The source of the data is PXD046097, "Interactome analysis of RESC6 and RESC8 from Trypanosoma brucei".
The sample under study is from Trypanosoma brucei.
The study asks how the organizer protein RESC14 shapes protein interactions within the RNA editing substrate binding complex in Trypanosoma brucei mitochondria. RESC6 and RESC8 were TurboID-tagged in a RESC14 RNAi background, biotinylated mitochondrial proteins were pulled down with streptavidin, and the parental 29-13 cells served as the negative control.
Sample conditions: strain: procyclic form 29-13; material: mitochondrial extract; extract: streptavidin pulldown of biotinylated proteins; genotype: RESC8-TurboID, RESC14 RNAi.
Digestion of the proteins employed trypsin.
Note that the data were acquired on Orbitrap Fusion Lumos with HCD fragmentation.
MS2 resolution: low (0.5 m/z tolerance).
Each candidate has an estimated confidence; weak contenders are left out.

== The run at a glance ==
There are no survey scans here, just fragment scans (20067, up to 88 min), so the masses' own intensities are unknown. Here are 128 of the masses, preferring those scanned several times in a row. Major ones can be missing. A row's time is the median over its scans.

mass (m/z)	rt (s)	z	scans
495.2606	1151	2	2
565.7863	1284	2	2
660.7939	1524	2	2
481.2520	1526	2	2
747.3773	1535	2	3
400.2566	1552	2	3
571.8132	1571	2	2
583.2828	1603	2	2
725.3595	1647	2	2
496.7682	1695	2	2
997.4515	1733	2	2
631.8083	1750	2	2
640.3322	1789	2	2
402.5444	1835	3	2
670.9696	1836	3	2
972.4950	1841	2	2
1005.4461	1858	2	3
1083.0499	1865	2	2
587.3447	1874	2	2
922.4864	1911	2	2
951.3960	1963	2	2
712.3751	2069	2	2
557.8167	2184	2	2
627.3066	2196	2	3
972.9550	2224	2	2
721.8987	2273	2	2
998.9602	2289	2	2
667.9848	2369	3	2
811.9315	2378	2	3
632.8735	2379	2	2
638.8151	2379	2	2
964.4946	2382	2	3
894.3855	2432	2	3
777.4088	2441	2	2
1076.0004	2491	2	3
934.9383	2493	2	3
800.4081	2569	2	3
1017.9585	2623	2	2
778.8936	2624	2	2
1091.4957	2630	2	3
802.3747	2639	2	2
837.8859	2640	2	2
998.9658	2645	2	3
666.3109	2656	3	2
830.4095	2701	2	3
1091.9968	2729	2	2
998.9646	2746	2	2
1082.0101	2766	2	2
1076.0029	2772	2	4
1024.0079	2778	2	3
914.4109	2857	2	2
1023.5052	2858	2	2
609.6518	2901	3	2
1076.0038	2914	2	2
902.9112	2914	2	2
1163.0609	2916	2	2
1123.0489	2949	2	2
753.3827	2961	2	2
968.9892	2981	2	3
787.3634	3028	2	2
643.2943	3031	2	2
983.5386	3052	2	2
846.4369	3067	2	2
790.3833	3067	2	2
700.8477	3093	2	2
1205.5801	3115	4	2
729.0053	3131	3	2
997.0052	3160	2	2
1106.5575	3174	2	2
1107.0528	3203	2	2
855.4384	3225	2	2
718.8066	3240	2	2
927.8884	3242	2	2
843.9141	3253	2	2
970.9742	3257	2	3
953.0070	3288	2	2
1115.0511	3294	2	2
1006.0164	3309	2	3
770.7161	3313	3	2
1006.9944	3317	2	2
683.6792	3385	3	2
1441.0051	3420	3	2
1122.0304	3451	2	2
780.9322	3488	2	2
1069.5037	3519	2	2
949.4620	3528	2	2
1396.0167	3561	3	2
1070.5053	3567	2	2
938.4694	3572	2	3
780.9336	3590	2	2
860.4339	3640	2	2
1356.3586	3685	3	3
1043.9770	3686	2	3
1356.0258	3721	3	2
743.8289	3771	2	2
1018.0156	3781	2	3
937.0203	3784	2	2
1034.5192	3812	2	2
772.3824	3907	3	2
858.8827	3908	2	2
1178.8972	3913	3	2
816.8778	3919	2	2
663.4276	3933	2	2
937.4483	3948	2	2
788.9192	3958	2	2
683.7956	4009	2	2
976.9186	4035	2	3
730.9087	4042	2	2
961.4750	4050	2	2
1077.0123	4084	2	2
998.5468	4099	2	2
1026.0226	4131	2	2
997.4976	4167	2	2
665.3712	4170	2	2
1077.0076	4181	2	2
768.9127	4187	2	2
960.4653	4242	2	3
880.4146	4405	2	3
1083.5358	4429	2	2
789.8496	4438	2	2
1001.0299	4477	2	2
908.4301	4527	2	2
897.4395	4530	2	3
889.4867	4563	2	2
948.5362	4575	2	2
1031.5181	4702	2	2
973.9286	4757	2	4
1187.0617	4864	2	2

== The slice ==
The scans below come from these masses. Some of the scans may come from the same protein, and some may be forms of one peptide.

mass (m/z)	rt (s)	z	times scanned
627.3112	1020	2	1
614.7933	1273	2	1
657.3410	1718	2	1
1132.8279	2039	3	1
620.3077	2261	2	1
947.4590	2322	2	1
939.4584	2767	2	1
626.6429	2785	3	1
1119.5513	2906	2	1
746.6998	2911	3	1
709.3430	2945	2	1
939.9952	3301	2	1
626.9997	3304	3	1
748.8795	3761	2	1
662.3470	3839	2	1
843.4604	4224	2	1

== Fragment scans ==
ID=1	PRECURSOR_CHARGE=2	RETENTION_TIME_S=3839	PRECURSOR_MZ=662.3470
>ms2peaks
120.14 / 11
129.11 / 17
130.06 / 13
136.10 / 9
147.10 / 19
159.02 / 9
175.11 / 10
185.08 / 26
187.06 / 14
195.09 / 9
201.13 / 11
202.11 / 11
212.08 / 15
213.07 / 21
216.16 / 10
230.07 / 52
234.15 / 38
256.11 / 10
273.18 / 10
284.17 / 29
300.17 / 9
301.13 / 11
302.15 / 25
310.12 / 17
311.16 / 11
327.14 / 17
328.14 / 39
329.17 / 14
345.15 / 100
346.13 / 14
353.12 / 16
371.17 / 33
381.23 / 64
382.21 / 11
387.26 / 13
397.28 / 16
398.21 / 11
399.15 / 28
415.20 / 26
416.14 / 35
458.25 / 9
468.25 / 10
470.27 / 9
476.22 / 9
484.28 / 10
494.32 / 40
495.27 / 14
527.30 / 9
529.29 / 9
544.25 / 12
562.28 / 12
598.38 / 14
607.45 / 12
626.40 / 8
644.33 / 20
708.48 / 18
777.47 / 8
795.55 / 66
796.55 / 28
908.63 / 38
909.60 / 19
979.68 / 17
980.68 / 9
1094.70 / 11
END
Hits:
- DNDALSTILFSK (secure)
Source protein: Sperm microtubule inner protein 1 C-terminal domain-containing protein (Tb05.1P6.510, Q57ZR3)
Fragment assignments:
345.15  b3
795.55  y7
381.23  y3
230.07  b2
494.32  y4
328.14  b3-NH3
908.63  y8
234.15  y2
416.14  b4
796.55  y7+i
399.15  b4-NH3
213.07  b2-NH3
909.60  y8+i
147.10  y1
708.48  y6
129.11  y1-H2O
979.68  y9
327.14  b3-H2O
212.08  b2-H2O
495.27  y4+i
607.45  y5
120.14  Imm-F
1094.70  y10
202.11  a2
382.21  y3+i
216.16  y2-H2O
529.29  b5
980.68  y9+i
777.47  y7-H2O

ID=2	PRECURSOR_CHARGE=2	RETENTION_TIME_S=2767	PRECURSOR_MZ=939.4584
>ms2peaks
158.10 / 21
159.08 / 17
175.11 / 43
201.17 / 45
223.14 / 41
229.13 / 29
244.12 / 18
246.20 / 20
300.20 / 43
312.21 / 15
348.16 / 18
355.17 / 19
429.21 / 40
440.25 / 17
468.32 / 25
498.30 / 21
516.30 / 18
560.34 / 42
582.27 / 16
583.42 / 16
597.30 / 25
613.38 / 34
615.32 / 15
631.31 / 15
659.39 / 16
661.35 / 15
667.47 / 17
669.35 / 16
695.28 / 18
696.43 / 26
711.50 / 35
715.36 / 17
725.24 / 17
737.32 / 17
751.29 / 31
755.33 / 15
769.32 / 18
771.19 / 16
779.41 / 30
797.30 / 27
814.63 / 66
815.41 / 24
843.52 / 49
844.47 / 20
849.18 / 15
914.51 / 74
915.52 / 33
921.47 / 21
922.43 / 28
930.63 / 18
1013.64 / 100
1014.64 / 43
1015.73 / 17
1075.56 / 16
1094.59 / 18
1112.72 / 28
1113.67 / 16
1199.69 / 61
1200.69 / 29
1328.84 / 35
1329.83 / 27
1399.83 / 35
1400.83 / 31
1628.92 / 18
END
Hits:
- SYPMAESVVATESTIHR (secure)
Source protein: Hypoxanthine-guanine phosphoribosyltransferase, putative (Tb10.70.6660, Q38CA1)
Fragment assignments:
1013.64  y9
914.51  y8
814.63  y15^2
1199.69  y11
843.52  y7
1014.64  y9+i
175.11  y1
223.14  a2
1328.84  y12
1399.83  y13
613.38  y5
915.52  y8+i
1400.83  y13+i
1200.69  y11+i
1112.72  y10
1329.83  y12+i
158.10  y1-NH3
844.47  y7+i
1094.59  y10-H2O
348.16  b3
930.63  p-H2O^2
1113.67  y10+i
312.21  y2
661.35  b6-H2O

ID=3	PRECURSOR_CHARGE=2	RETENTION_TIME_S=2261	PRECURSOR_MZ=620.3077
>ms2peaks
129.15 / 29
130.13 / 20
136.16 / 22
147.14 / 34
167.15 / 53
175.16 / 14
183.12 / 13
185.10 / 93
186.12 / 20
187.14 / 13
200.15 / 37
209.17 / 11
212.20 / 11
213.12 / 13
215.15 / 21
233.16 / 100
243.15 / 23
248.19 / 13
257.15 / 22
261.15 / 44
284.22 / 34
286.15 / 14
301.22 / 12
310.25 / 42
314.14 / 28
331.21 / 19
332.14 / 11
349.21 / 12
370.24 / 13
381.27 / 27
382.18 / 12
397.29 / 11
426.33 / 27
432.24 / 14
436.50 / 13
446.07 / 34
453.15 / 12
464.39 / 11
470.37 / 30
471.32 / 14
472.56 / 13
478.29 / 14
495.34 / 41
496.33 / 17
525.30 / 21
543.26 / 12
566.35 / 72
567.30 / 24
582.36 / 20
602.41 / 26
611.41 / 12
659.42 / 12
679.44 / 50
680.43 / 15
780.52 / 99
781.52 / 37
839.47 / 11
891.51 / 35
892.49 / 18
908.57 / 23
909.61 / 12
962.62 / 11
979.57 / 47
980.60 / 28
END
Hits:
- EMAQTLANAYK (secure)
Source protein: Hypoxanthine-guanine phosphoribosyltransferase, putative (Tb10.70.6660, Q38CA1)
Fragment assignments:
233.16  a2
780.52  y7
566.35  y5
679.44  y6
979.57  y9
261.15  b2
310.25  y2
495.34  y4
781.52  y7+i
147.14  y1
129.15  y1-H2O
314.14  b3-H2O
980.60  y9+i
381.27  y3
567.30  y5+i
908.57  y8
243.15  b2-H2O
136.16  Imm-Y
496.33  y4+i
680.43  y6+i
432.24  a4
478.29  y4-NH3
611.41  p-H2O^2
543.26  b5-H2O
909.61  y8+i
332.14  b3

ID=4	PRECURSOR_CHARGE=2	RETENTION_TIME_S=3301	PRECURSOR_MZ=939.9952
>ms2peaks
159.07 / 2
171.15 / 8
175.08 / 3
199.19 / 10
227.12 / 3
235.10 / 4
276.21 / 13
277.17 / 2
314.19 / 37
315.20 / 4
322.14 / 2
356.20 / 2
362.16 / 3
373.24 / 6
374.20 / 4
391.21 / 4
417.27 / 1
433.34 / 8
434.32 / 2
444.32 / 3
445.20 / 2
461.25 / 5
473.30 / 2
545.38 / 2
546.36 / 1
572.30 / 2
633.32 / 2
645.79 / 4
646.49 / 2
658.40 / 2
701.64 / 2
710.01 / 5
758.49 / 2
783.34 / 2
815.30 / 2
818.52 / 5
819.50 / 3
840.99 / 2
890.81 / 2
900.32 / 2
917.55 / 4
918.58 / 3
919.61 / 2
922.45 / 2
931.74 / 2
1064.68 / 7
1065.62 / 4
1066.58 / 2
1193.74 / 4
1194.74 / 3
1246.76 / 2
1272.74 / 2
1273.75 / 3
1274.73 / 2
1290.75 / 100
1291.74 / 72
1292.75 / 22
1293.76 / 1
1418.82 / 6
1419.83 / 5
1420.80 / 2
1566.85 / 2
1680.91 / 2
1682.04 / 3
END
Hits:
- VVDFKPEFVC[Carbamidomethyl]LTAPTR (secure)
Source protein: Hypoxanthine-guanine phosphoribosyltransferase, putative (Tb10.70.6660, Q38CA1)
Fragment assignments:
1290.75  y11
1291.74  y11+i
314.19  b3
276.21  y2
199.19  b2
433.34  a4
171.15  a2
1064.68  y9
373.24  y3
818.52  y7
461.25  b4
1065.62  y9+i
645.79  y11^2
917.55  y8
1273.75  y11-NH3
175.08  y1
819.50  y7+i
918.58  y8+i
444.32  y4
545.38  y5
356.20  y3-NH3
1272.74  y11-H2O
1274.73  y11-NH3+i

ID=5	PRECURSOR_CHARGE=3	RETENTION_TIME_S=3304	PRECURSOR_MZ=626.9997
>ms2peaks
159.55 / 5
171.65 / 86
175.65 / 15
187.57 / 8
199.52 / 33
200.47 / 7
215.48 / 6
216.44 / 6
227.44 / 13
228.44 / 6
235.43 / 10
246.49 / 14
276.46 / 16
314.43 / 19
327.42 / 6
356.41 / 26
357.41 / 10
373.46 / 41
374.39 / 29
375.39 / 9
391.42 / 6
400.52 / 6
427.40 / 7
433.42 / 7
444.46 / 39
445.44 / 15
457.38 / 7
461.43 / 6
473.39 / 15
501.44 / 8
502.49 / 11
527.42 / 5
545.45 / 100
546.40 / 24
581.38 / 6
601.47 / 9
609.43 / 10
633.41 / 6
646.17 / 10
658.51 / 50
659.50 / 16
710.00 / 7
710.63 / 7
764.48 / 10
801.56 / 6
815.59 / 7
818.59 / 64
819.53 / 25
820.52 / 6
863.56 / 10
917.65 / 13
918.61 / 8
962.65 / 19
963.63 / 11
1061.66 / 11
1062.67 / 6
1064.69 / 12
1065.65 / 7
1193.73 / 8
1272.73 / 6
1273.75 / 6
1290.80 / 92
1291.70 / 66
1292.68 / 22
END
Same neutral mass as scan 4, in a different charge state and at about the same time. The peaks in common include scan 4's y3, y4, y5, y7, y8, y9, y11 and y11^2.
Hits:
- VVDFKPEFVC[Carbamidomethyl]LTAPTR (secure)
Source protein: Hypoxanthine-guanine phosphoribosyltransferase, putative (Tb10.70.6660, Q38CA1)
Fragment assignments:
545.45  y5
1290.80  y11
1291.70  y11+i
818.59  y7
658.51  y6
373.46  y3
444.46  y4
356.41  y3-NH3
819.53  y7+i
546.40  y5+i
962.65  b8
314.43  b3
659.50  y6+i
276.46  y2
445.44  y4+i
917.65  y8
1064.69  y9
1061.66  b9
963.63  b8+i
646.17  y11^2
1193.73  y10
918.61  y8+i
433.42  a4
427.40  y4-NH3
1065.65  y9+i
815.59  b7
801.56  y7-NH3
1272.73  y11-H2O
1062.67  b9+i
461.43  b4
527.42  y5-H2O

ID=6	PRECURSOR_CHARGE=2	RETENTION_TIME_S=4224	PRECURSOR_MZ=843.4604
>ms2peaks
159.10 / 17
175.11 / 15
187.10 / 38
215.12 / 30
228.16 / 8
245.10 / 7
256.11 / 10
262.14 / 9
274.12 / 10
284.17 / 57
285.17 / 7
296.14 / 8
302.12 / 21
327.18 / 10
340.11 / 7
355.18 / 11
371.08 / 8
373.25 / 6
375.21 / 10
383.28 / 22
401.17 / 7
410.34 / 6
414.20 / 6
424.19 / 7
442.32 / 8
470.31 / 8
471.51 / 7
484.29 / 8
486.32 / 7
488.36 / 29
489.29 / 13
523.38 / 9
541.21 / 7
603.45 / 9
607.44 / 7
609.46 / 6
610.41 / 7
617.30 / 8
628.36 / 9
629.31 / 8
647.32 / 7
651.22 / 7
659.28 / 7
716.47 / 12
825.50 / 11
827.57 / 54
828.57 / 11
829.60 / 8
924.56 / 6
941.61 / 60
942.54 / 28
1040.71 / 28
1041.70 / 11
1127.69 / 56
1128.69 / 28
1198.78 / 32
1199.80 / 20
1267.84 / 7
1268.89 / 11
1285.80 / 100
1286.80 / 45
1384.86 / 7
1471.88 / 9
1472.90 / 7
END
Hits:
- DVSVSASVNPLELISR (secure)
Source protein: SAM domain-containing protein (Tb03.27C5.750, Q57ZJ9)
Fragment assignments:
1285.80  y12
941.61  y8
284.17  b3-H2O
1127.69  y10
827.57  y7
1286.80  y12+i
187.10  a2
1198.78  y11
215.12  b2
488.36  y4 or b5
1128.69  y10+i
942.54  y8+i
1040.71  y9
383.28  b4-H2O
302.12  b3
1199.80  y11+i
175.11  y1
828.57  y7+i
1041.70  y9+i
375.21  y3
274.12  a3
262.14  y2
628.36  b7-H2O
1471.88  y14
470.31  b5-H2O
617.30  y5
401.17  b4
1384.86  y13
1472.90  y14+i
245.10  y2-NH3
541.21  b6-H2O
1267.84  y12-H2O
924.56  y8-NH3
373.25  a4

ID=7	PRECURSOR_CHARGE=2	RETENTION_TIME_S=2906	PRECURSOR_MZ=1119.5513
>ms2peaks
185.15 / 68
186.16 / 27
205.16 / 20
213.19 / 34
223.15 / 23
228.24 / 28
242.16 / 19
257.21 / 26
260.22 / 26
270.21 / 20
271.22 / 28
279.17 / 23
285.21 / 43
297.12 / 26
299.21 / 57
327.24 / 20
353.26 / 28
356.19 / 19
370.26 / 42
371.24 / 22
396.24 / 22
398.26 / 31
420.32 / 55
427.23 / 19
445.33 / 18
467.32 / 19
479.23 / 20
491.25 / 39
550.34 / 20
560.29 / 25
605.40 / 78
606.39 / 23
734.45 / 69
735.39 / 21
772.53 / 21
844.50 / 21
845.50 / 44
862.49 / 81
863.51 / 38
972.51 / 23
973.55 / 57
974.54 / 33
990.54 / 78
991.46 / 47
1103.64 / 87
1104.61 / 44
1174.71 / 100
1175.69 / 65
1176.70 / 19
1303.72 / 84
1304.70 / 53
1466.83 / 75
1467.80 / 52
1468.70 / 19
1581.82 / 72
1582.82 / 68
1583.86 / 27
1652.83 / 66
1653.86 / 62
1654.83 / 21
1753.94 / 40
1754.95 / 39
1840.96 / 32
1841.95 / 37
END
Hits:
- VLGGASTADYEALQQENAC[Carbamidomethyl]LK (secure)
Source protein: c-Myc-binding protein (Tb09.211.0775, Q38E79)
Fragment assignments:
1174.71  y10
1103.64  y9
1303.72  y11
862.49  y7
990.54  y8
605.40  y5
1466.83  y12
1581.82  y13
734.45  y6
185.15  a2
1582.82  y13+i
1652.83  y14
1175.69  y10+i
1653.86  y14+i
973.55  y8-NH3
420.32  y3
1304.70  y11+i
1467.80  y12+i
991.46  y8+i
1104.61  y9+i
845.50  y7-NH3
1753.94  y15
491.25  y4
1754.95  y15+i
863.51  y7+i
1841.95  y16+i
213.19  b2
974.54  y8-NH3+i
1840.96  y16
398.26  b5
260.22  y2
972.51  y8-H2O
606.39  y5+i
844.50  y7-H2O
735.39  y6+i
772.53  b9
327.24  b4
270.21  b3
467.32  b6-H2O
242.16  a3 or y2-H2O

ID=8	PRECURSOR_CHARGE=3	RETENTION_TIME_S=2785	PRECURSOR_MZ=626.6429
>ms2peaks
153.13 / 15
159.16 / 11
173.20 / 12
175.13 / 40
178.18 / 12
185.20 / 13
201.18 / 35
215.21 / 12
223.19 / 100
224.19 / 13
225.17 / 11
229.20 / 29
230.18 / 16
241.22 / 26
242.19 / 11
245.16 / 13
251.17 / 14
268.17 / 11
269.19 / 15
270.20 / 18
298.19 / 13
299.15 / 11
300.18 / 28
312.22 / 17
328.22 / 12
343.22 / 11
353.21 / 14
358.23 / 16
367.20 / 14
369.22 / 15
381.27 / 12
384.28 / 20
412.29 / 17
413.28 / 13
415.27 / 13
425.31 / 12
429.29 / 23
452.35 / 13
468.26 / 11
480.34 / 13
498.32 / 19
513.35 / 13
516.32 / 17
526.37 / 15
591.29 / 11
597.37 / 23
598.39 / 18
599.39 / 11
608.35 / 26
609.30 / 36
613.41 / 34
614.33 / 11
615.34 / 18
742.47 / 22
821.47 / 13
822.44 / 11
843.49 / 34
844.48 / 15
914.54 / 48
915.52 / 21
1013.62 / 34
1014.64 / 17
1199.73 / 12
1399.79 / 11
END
The same neutral mass as scan 2, in a different charge state and at about the same time. The peaks in common include that scan's y1, y2, y5, y7, y8, y9, y11 and y13.
Hits:
- SYPMAESVVATESTIHR (secure)
Source protein: Hypoxanthine-guanine phosphoribosyltransferase, putative (Tb10.70.6660, Q38CA1)
Fragment assignments:
223.19  a2
914.54  y8
175.13  y1
1013.62  y9
613.41  y5
843.49  y7
742.47  y6
915.52  y8+i
312.22  y2
1014.64  y9+i
526.37  y4
844.48  y7+i
251.17  b2
425.31  y3
1199.73  y11
1399.79  y13
614.33  y5+i

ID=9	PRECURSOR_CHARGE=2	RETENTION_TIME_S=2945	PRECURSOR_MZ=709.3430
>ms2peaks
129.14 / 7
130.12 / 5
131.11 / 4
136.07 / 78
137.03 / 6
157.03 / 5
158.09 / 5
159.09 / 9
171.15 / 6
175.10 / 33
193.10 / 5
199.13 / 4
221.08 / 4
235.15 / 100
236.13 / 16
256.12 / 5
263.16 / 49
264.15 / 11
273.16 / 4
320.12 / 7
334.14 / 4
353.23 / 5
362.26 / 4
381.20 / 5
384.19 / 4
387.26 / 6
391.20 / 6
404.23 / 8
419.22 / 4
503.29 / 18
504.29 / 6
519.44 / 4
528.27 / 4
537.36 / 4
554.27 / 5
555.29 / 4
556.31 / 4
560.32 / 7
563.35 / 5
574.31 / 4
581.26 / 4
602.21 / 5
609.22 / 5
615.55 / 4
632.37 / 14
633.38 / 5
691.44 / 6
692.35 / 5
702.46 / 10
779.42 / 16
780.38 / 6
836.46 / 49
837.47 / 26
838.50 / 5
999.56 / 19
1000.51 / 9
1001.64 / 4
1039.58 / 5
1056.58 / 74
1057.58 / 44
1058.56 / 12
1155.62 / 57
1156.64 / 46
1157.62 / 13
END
Hits:
- YVVGYGFEVNDR (secure)
Source protein: Hypoxanthine-guanine phosphoribosyltransferase, putative (Tb10.70.6660, Q38CA1)
Fragment assignments:
235.15  a2
1056.58  y9
1155.62  y10
836.46  y7
263.16  b2
1156.64  y10+i
1057.58  y9+i
175.10  y1
837.47  y7+i
999.56  y8
503.29  y4
779.42  y6
632.37  y5
1000.51  y8+i
404.23  y3
387.26  y3-NH3
504.29  y4+i
780.38  y6+i
391.20  a4
633.38  y5+i
1039.58  y9-NH3
554.27  a5
158.09  y1-NH3
419.22  b4
273.16  y2-NH3
362.26  b3

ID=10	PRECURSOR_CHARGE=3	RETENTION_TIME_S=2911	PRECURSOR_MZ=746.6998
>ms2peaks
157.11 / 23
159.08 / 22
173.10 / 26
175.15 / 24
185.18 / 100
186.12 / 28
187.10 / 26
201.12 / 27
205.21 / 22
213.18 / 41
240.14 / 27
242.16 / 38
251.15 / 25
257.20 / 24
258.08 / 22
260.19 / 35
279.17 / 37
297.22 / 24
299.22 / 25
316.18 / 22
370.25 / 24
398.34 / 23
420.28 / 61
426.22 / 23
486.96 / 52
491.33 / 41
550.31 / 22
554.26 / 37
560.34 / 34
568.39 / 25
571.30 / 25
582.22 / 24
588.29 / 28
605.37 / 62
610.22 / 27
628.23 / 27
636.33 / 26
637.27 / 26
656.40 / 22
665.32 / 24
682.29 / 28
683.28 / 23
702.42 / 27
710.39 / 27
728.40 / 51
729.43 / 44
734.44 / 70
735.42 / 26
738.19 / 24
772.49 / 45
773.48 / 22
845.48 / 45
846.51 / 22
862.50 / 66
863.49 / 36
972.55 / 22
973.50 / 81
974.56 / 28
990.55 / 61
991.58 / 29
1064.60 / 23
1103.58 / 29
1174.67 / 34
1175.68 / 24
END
The same neutral mass as scan 7, in a different charge state and at about the same time. Shared peaks include that scan's y3, y4, y5, y6, y7, y8, y9 and y10.
Hits:
- VLGGASTADYEALQQENAC[Carbamidomethyl]LK (secure)
Source protein: c-Myc-binding protein (Tb09.211.0775, Q38E79)
Fragment assignments:
185.18  a2
973.50  y8-NH3
734.44  y6
862.50  y7
605.37  y5
990.55  y8
420.28  y3
845.48  y7-NH3
772.49  b9
491.33  y4
213.18  b2
242.16  a3 or y2-H2O
863.49  y7+i
260.19  y2
1174.67  y10
991.58  y8+i
1103.58  y9
974.56  y8-NH3+i
588.29  y10^2 or y5-NH3
735.42  y6+i
299.22  a4
568.39  b7-H2O or b12^2
1175.68  y10+i
398.34  b5
1064.60  b11
972.55  y8-H2O
773.48  b9+i
846.51  y7-NH3+i

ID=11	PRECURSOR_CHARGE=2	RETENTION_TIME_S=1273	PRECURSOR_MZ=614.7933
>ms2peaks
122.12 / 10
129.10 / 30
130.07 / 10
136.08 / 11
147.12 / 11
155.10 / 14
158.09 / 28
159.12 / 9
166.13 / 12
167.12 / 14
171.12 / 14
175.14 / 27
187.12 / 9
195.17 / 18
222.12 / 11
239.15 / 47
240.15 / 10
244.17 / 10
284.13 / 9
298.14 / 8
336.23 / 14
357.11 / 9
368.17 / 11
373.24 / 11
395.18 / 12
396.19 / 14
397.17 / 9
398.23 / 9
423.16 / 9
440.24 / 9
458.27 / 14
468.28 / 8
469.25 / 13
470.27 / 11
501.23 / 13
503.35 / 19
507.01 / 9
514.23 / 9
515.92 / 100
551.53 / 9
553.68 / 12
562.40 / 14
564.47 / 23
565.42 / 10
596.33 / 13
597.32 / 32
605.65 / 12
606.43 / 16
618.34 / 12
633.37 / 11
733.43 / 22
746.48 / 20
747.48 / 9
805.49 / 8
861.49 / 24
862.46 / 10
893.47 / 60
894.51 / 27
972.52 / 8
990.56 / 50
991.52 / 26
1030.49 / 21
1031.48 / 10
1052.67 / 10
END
Hits:
- THEDLYSHAR (secure)
Source protein: Protein-serine/threonine kinase (Tb11.02.2390, Q385U0)
Fragment assignments:
990.56  y8
239.15  b2
175.14  y1
991.52  y8+i
861.49  y7
564.47  y9^2
746.48  y6
596.33  b5
368.17  b3
633.37  y5
470.27  y4
136.08  Imm-Y
862.46  y7+i
747.48  y6+i
972.52  y8-H2O

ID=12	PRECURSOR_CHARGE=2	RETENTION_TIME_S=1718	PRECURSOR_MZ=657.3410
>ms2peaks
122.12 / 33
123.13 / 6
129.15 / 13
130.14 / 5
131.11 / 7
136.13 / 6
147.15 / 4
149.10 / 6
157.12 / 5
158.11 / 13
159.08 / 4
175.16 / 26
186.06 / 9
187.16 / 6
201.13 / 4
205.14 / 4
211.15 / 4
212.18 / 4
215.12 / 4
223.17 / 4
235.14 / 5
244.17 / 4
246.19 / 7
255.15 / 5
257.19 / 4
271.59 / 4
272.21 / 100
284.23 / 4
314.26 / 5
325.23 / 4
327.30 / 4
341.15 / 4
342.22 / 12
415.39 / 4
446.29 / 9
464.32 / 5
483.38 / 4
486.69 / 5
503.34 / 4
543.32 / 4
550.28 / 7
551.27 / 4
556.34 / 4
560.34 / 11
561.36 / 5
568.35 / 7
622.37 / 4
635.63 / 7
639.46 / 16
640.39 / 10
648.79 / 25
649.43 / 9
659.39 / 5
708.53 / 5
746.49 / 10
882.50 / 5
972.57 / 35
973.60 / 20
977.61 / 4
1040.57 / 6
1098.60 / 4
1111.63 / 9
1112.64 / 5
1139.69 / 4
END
Hits:
- NARPEWQTGVR (secure)
Source protein: SAM domain-containing protein (Tb03.27C5.750, Q57ZJ9)
Fragment assignments:
972.57  y8
175.16  y1
973.60  y8+i
158.11  a2 or y1-NH3
342.22  b3
560.34  y5
746.49  y6
1111.63  y9-NH3 or a10
186.06  b2
568.35  b5
550.28  b5-H2O
1040.57  b9
561.36  y5+i
157.12  y1-H2O
882.50  b7
543.32  y5-NH3
325.23  b3-NH3
1139.69  b10
257.19  y2-NH3

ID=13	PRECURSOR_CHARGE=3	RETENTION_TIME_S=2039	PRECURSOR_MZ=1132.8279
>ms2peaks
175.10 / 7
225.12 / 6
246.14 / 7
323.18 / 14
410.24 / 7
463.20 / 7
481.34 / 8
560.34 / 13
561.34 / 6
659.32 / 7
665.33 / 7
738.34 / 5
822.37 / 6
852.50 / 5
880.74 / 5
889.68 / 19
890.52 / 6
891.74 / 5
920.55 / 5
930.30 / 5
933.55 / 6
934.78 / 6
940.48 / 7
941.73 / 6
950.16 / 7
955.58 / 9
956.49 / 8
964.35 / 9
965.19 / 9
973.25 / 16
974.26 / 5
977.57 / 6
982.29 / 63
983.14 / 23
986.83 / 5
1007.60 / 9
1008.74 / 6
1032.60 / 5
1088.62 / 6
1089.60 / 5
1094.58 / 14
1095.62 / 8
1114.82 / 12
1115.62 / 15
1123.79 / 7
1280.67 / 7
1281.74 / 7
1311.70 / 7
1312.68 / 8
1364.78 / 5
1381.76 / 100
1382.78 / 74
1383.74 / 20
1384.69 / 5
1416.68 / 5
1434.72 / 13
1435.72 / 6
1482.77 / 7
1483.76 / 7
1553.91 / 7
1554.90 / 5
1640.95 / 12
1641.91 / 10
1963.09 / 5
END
Hits:
- IEDVSEVAESSEN[Deamidated]SASPTSAQGPDGGC[Carbamidomethyl]TAALSDR selected as M+1 (outside chance)
Source protein: SAM domain-containing protein (Tb03.27C5.750, Q57ZJ9), if the peptide is right
Fragment assignments:
1007.60  y10
1312.68  y27^2
175.10  y1
1553.91  b32^2
933.55  y9-NH3
225.12  b2-H2O
1008.74  y10+i
738.34  y15^2

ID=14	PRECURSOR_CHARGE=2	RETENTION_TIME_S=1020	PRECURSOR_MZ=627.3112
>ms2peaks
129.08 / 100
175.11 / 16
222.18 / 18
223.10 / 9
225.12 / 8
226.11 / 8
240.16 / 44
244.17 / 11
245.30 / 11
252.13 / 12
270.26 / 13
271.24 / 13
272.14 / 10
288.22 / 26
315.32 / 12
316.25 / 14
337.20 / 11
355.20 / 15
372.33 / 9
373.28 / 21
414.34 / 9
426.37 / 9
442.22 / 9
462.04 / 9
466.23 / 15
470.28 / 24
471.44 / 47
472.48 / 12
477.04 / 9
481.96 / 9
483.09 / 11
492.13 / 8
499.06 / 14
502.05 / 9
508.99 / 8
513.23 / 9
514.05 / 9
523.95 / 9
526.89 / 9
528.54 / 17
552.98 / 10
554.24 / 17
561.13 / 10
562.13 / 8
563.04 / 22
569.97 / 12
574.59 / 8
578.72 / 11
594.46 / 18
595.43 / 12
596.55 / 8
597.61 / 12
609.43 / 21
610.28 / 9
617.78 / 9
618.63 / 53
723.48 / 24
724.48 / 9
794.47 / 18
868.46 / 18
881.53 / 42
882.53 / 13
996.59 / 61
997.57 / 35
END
Hits:
- EKDSAEQYRK (secure)
Source protein: Sperm microtubule inner protein 1 C-terminal domain-containing protein (Tb05.1P6.510, Q57ZR3)
Fragment assignments:
129.08  y1-H2O
996.59  y8
618.63  p-H2O^2
240.16  b2-H2O
881.53  y7
997.57  y8+i
723.48  y5
563.04  y9^2
373.28  b3
594.46  y4
794.47  y6
466.23  y3
355.20  b3-H2O
499.06  y8^2
882.53  y7+i
442.22  b4-H2O
724.48  y5+i
513.23  b5-H2O

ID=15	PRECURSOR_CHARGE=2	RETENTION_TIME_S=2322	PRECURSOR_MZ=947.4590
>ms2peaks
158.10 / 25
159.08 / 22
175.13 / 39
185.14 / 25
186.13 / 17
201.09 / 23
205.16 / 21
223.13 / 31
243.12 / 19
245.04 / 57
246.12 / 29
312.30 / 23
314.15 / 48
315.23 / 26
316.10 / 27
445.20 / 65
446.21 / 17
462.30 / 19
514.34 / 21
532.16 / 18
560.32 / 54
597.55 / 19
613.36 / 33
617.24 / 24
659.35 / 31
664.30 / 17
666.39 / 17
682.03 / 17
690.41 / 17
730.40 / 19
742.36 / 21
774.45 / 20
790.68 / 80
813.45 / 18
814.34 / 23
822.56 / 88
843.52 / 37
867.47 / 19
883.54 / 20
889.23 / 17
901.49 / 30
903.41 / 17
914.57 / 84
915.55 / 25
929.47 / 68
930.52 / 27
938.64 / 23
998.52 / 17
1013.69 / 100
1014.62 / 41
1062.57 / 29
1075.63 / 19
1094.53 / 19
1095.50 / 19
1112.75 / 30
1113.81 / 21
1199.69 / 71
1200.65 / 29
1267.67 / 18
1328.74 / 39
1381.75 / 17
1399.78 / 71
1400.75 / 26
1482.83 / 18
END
Relative to scan 8, this peptide measures about 16.00 Da heavier. The peaks in common include scan 8's y2, y5, y6, y7, y8, y9, y11 and y13.
Hits:
- SYPM[Oxidation]AESVVATESTIHR (secure)
Source protein: Hypoxanthine-guanine phosphoribosyltransferase, putative (Tb10.70.6660, Q38CA1)
Fragment assignments:
1013.69  y9
822.56  y15^2
914.57  y8
1399.78  y13
1199.69  y11
1014.62  y9+i
175.13  y1
1328.74  y12
843.52  y7
613.36  y5
223.13  a2
1112.75  y10
1200.65  y11+i
1400.75  y13+i
158.10  y1-NH3
915.55  y8+i
938.64  p-H2O^2
312.30  y2
1113.81  y10+i
742.36  y6
1381.75  y13-H2O

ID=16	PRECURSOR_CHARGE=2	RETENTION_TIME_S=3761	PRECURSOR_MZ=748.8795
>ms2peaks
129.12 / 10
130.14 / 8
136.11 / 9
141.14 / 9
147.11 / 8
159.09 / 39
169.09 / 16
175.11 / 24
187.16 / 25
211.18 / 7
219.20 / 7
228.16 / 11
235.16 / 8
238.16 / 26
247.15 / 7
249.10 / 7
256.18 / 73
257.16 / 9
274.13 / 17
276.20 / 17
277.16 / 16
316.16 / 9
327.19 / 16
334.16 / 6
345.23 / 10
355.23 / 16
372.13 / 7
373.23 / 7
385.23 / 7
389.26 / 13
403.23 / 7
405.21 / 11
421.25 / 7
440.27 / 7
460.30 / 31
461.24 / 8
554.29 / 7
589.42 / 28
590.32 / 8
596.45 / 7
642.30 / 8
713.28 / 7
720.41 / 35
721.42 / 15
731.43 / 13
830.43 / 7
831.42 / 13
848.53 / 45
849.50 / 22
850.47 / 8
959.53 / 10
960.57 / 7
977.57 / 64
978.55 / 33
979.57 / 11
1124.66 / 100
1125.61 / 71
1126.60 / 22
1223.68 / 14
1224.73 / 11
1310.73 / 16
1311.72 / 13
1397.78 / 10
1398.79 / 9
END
Hits:
- VSSVFEQMEALTR (secure)
Source protein: SAM domain-containing protein (Tb03.27C5.750, Q57ZJ9)
Fragment assignments:
1124.66  y9
256.18  b3-H2O
1125.61  y9+i
977.57  y8
848.53  y7
159.09  a2
720.41  y6
978.55  y8+i
460.30  y4
589.42  y5
187.16  b2
175.11  y1
849.50  y7+i
274.13  b3
276.20  y2
355.23  b4-H2O
1310.73  y11
169.09  b2-H2O
721.42  y6+i
1223.68  y10
389.26  y3
1311.72  y11+i
831.42  y7-NH3
1224.73  y10+i
1397.78  y12
345.23  a4
959.53  y8-H2O
1398.79  y12+i
590.32  y5+i
461.24  y4+i
373.23  b4
372.13  y3-NH3
830.43  y7-H2O

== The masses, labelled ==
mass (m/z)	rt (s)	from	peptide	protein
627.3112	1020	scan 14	EKDSAEQYRK	Tb05.1P6.510
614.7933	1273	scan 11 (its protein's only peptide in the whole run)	THEDLYSHAR	Protein-serine/threonine kinase (Q385U0) (rests on one peptide)
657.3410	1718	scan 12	NARPEWQTGVR	Tb03.27C5.750
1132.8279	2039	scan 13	IEDVSEVAESSEN[Deamidated]SASPTSAQGPDGGC[Carbamidomethyl]TAALSDR selected as M+1 (only a guess)	Tb03.27C5.750, if the peptide is right
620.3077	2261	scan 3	EMAQTLANAYK	Hypoxanthine-guanine phosphoribosyltransferase, putative (Q38CA1)
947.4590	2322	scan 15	SYPM[Oxidation]AESVVATESTIHR	Hypoxanthine-guanine phosphoribosyltransferase, putative (Q38CA1)
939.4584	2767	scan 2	SYPMAESVVATESTIHR	Hypoxanthine-guanine phosphoribosyltransferase, putative (Q38CA1)
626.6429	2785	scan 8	SYPMAESVVATESTIHR	Hypoxanthine-guanine phosphoribosyltransferase, putative (Q38CA1)
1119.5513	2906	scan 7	VLGGASTADYEALQQENAC[Carbamidomethyl]LK	c-Myc-binding protein (Q38E79)
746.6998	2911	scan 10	VLGGASTADYEALQQENAC[Carbamidomethyl]LK	c-Myc-binding protein (Q38E79)
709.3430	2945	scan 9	YVVGYGFEVNDR	Hypoxanthine-guanine phosphoribosyltransferase, putative (Q38CA1)
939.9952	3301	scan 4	VVDFKPEFVC[Carbamidomethyl]LTAPTR	Hypoxanthine-guanine phosphoribosyltransferase, putative (Q38CA1)
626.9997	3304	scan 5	VVDFKPEFVC[Carbamidomethyl]LTAPTR	Hypoxanthine-guanine phosphoribosyltransferase, putative (Q38CA1)
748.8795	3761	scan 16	VSSVFEQMEALTR	Tb03.27C5.750
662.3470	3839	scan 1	DNDALSTILFSK	Tb05.1P6.510
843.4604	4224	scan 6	DVSVSASVNPLELISR	Tb03.27C5.750

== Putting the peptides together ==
- Scans 1 and 14: 2 peptides of Sperm microtubule inner protein 1 C-terminal domain-containing protein (Tb05.1P6.510, Q57ZR3). These scans cover residues 77-98 of its 191 residues.
- Scans 2, 3, 4, 5, 8, 9 and 15: 4 peptides of Hypoxanthine-guanine phosphoribosyltransferase, putative (Tb10.70.6660, Q38CA1). These scans cover residues 26-42, 46-56 and 185-212 of its 234 residues.
- Scans 6, 12 and 16: 3 peptides of SAM domain-containing protein (Tb03.27C5.750, Q57ZJ9). These scans cover residues 170-180, 404-416 and 744-759 of its 1642 residues. Scan 13 may belong here too.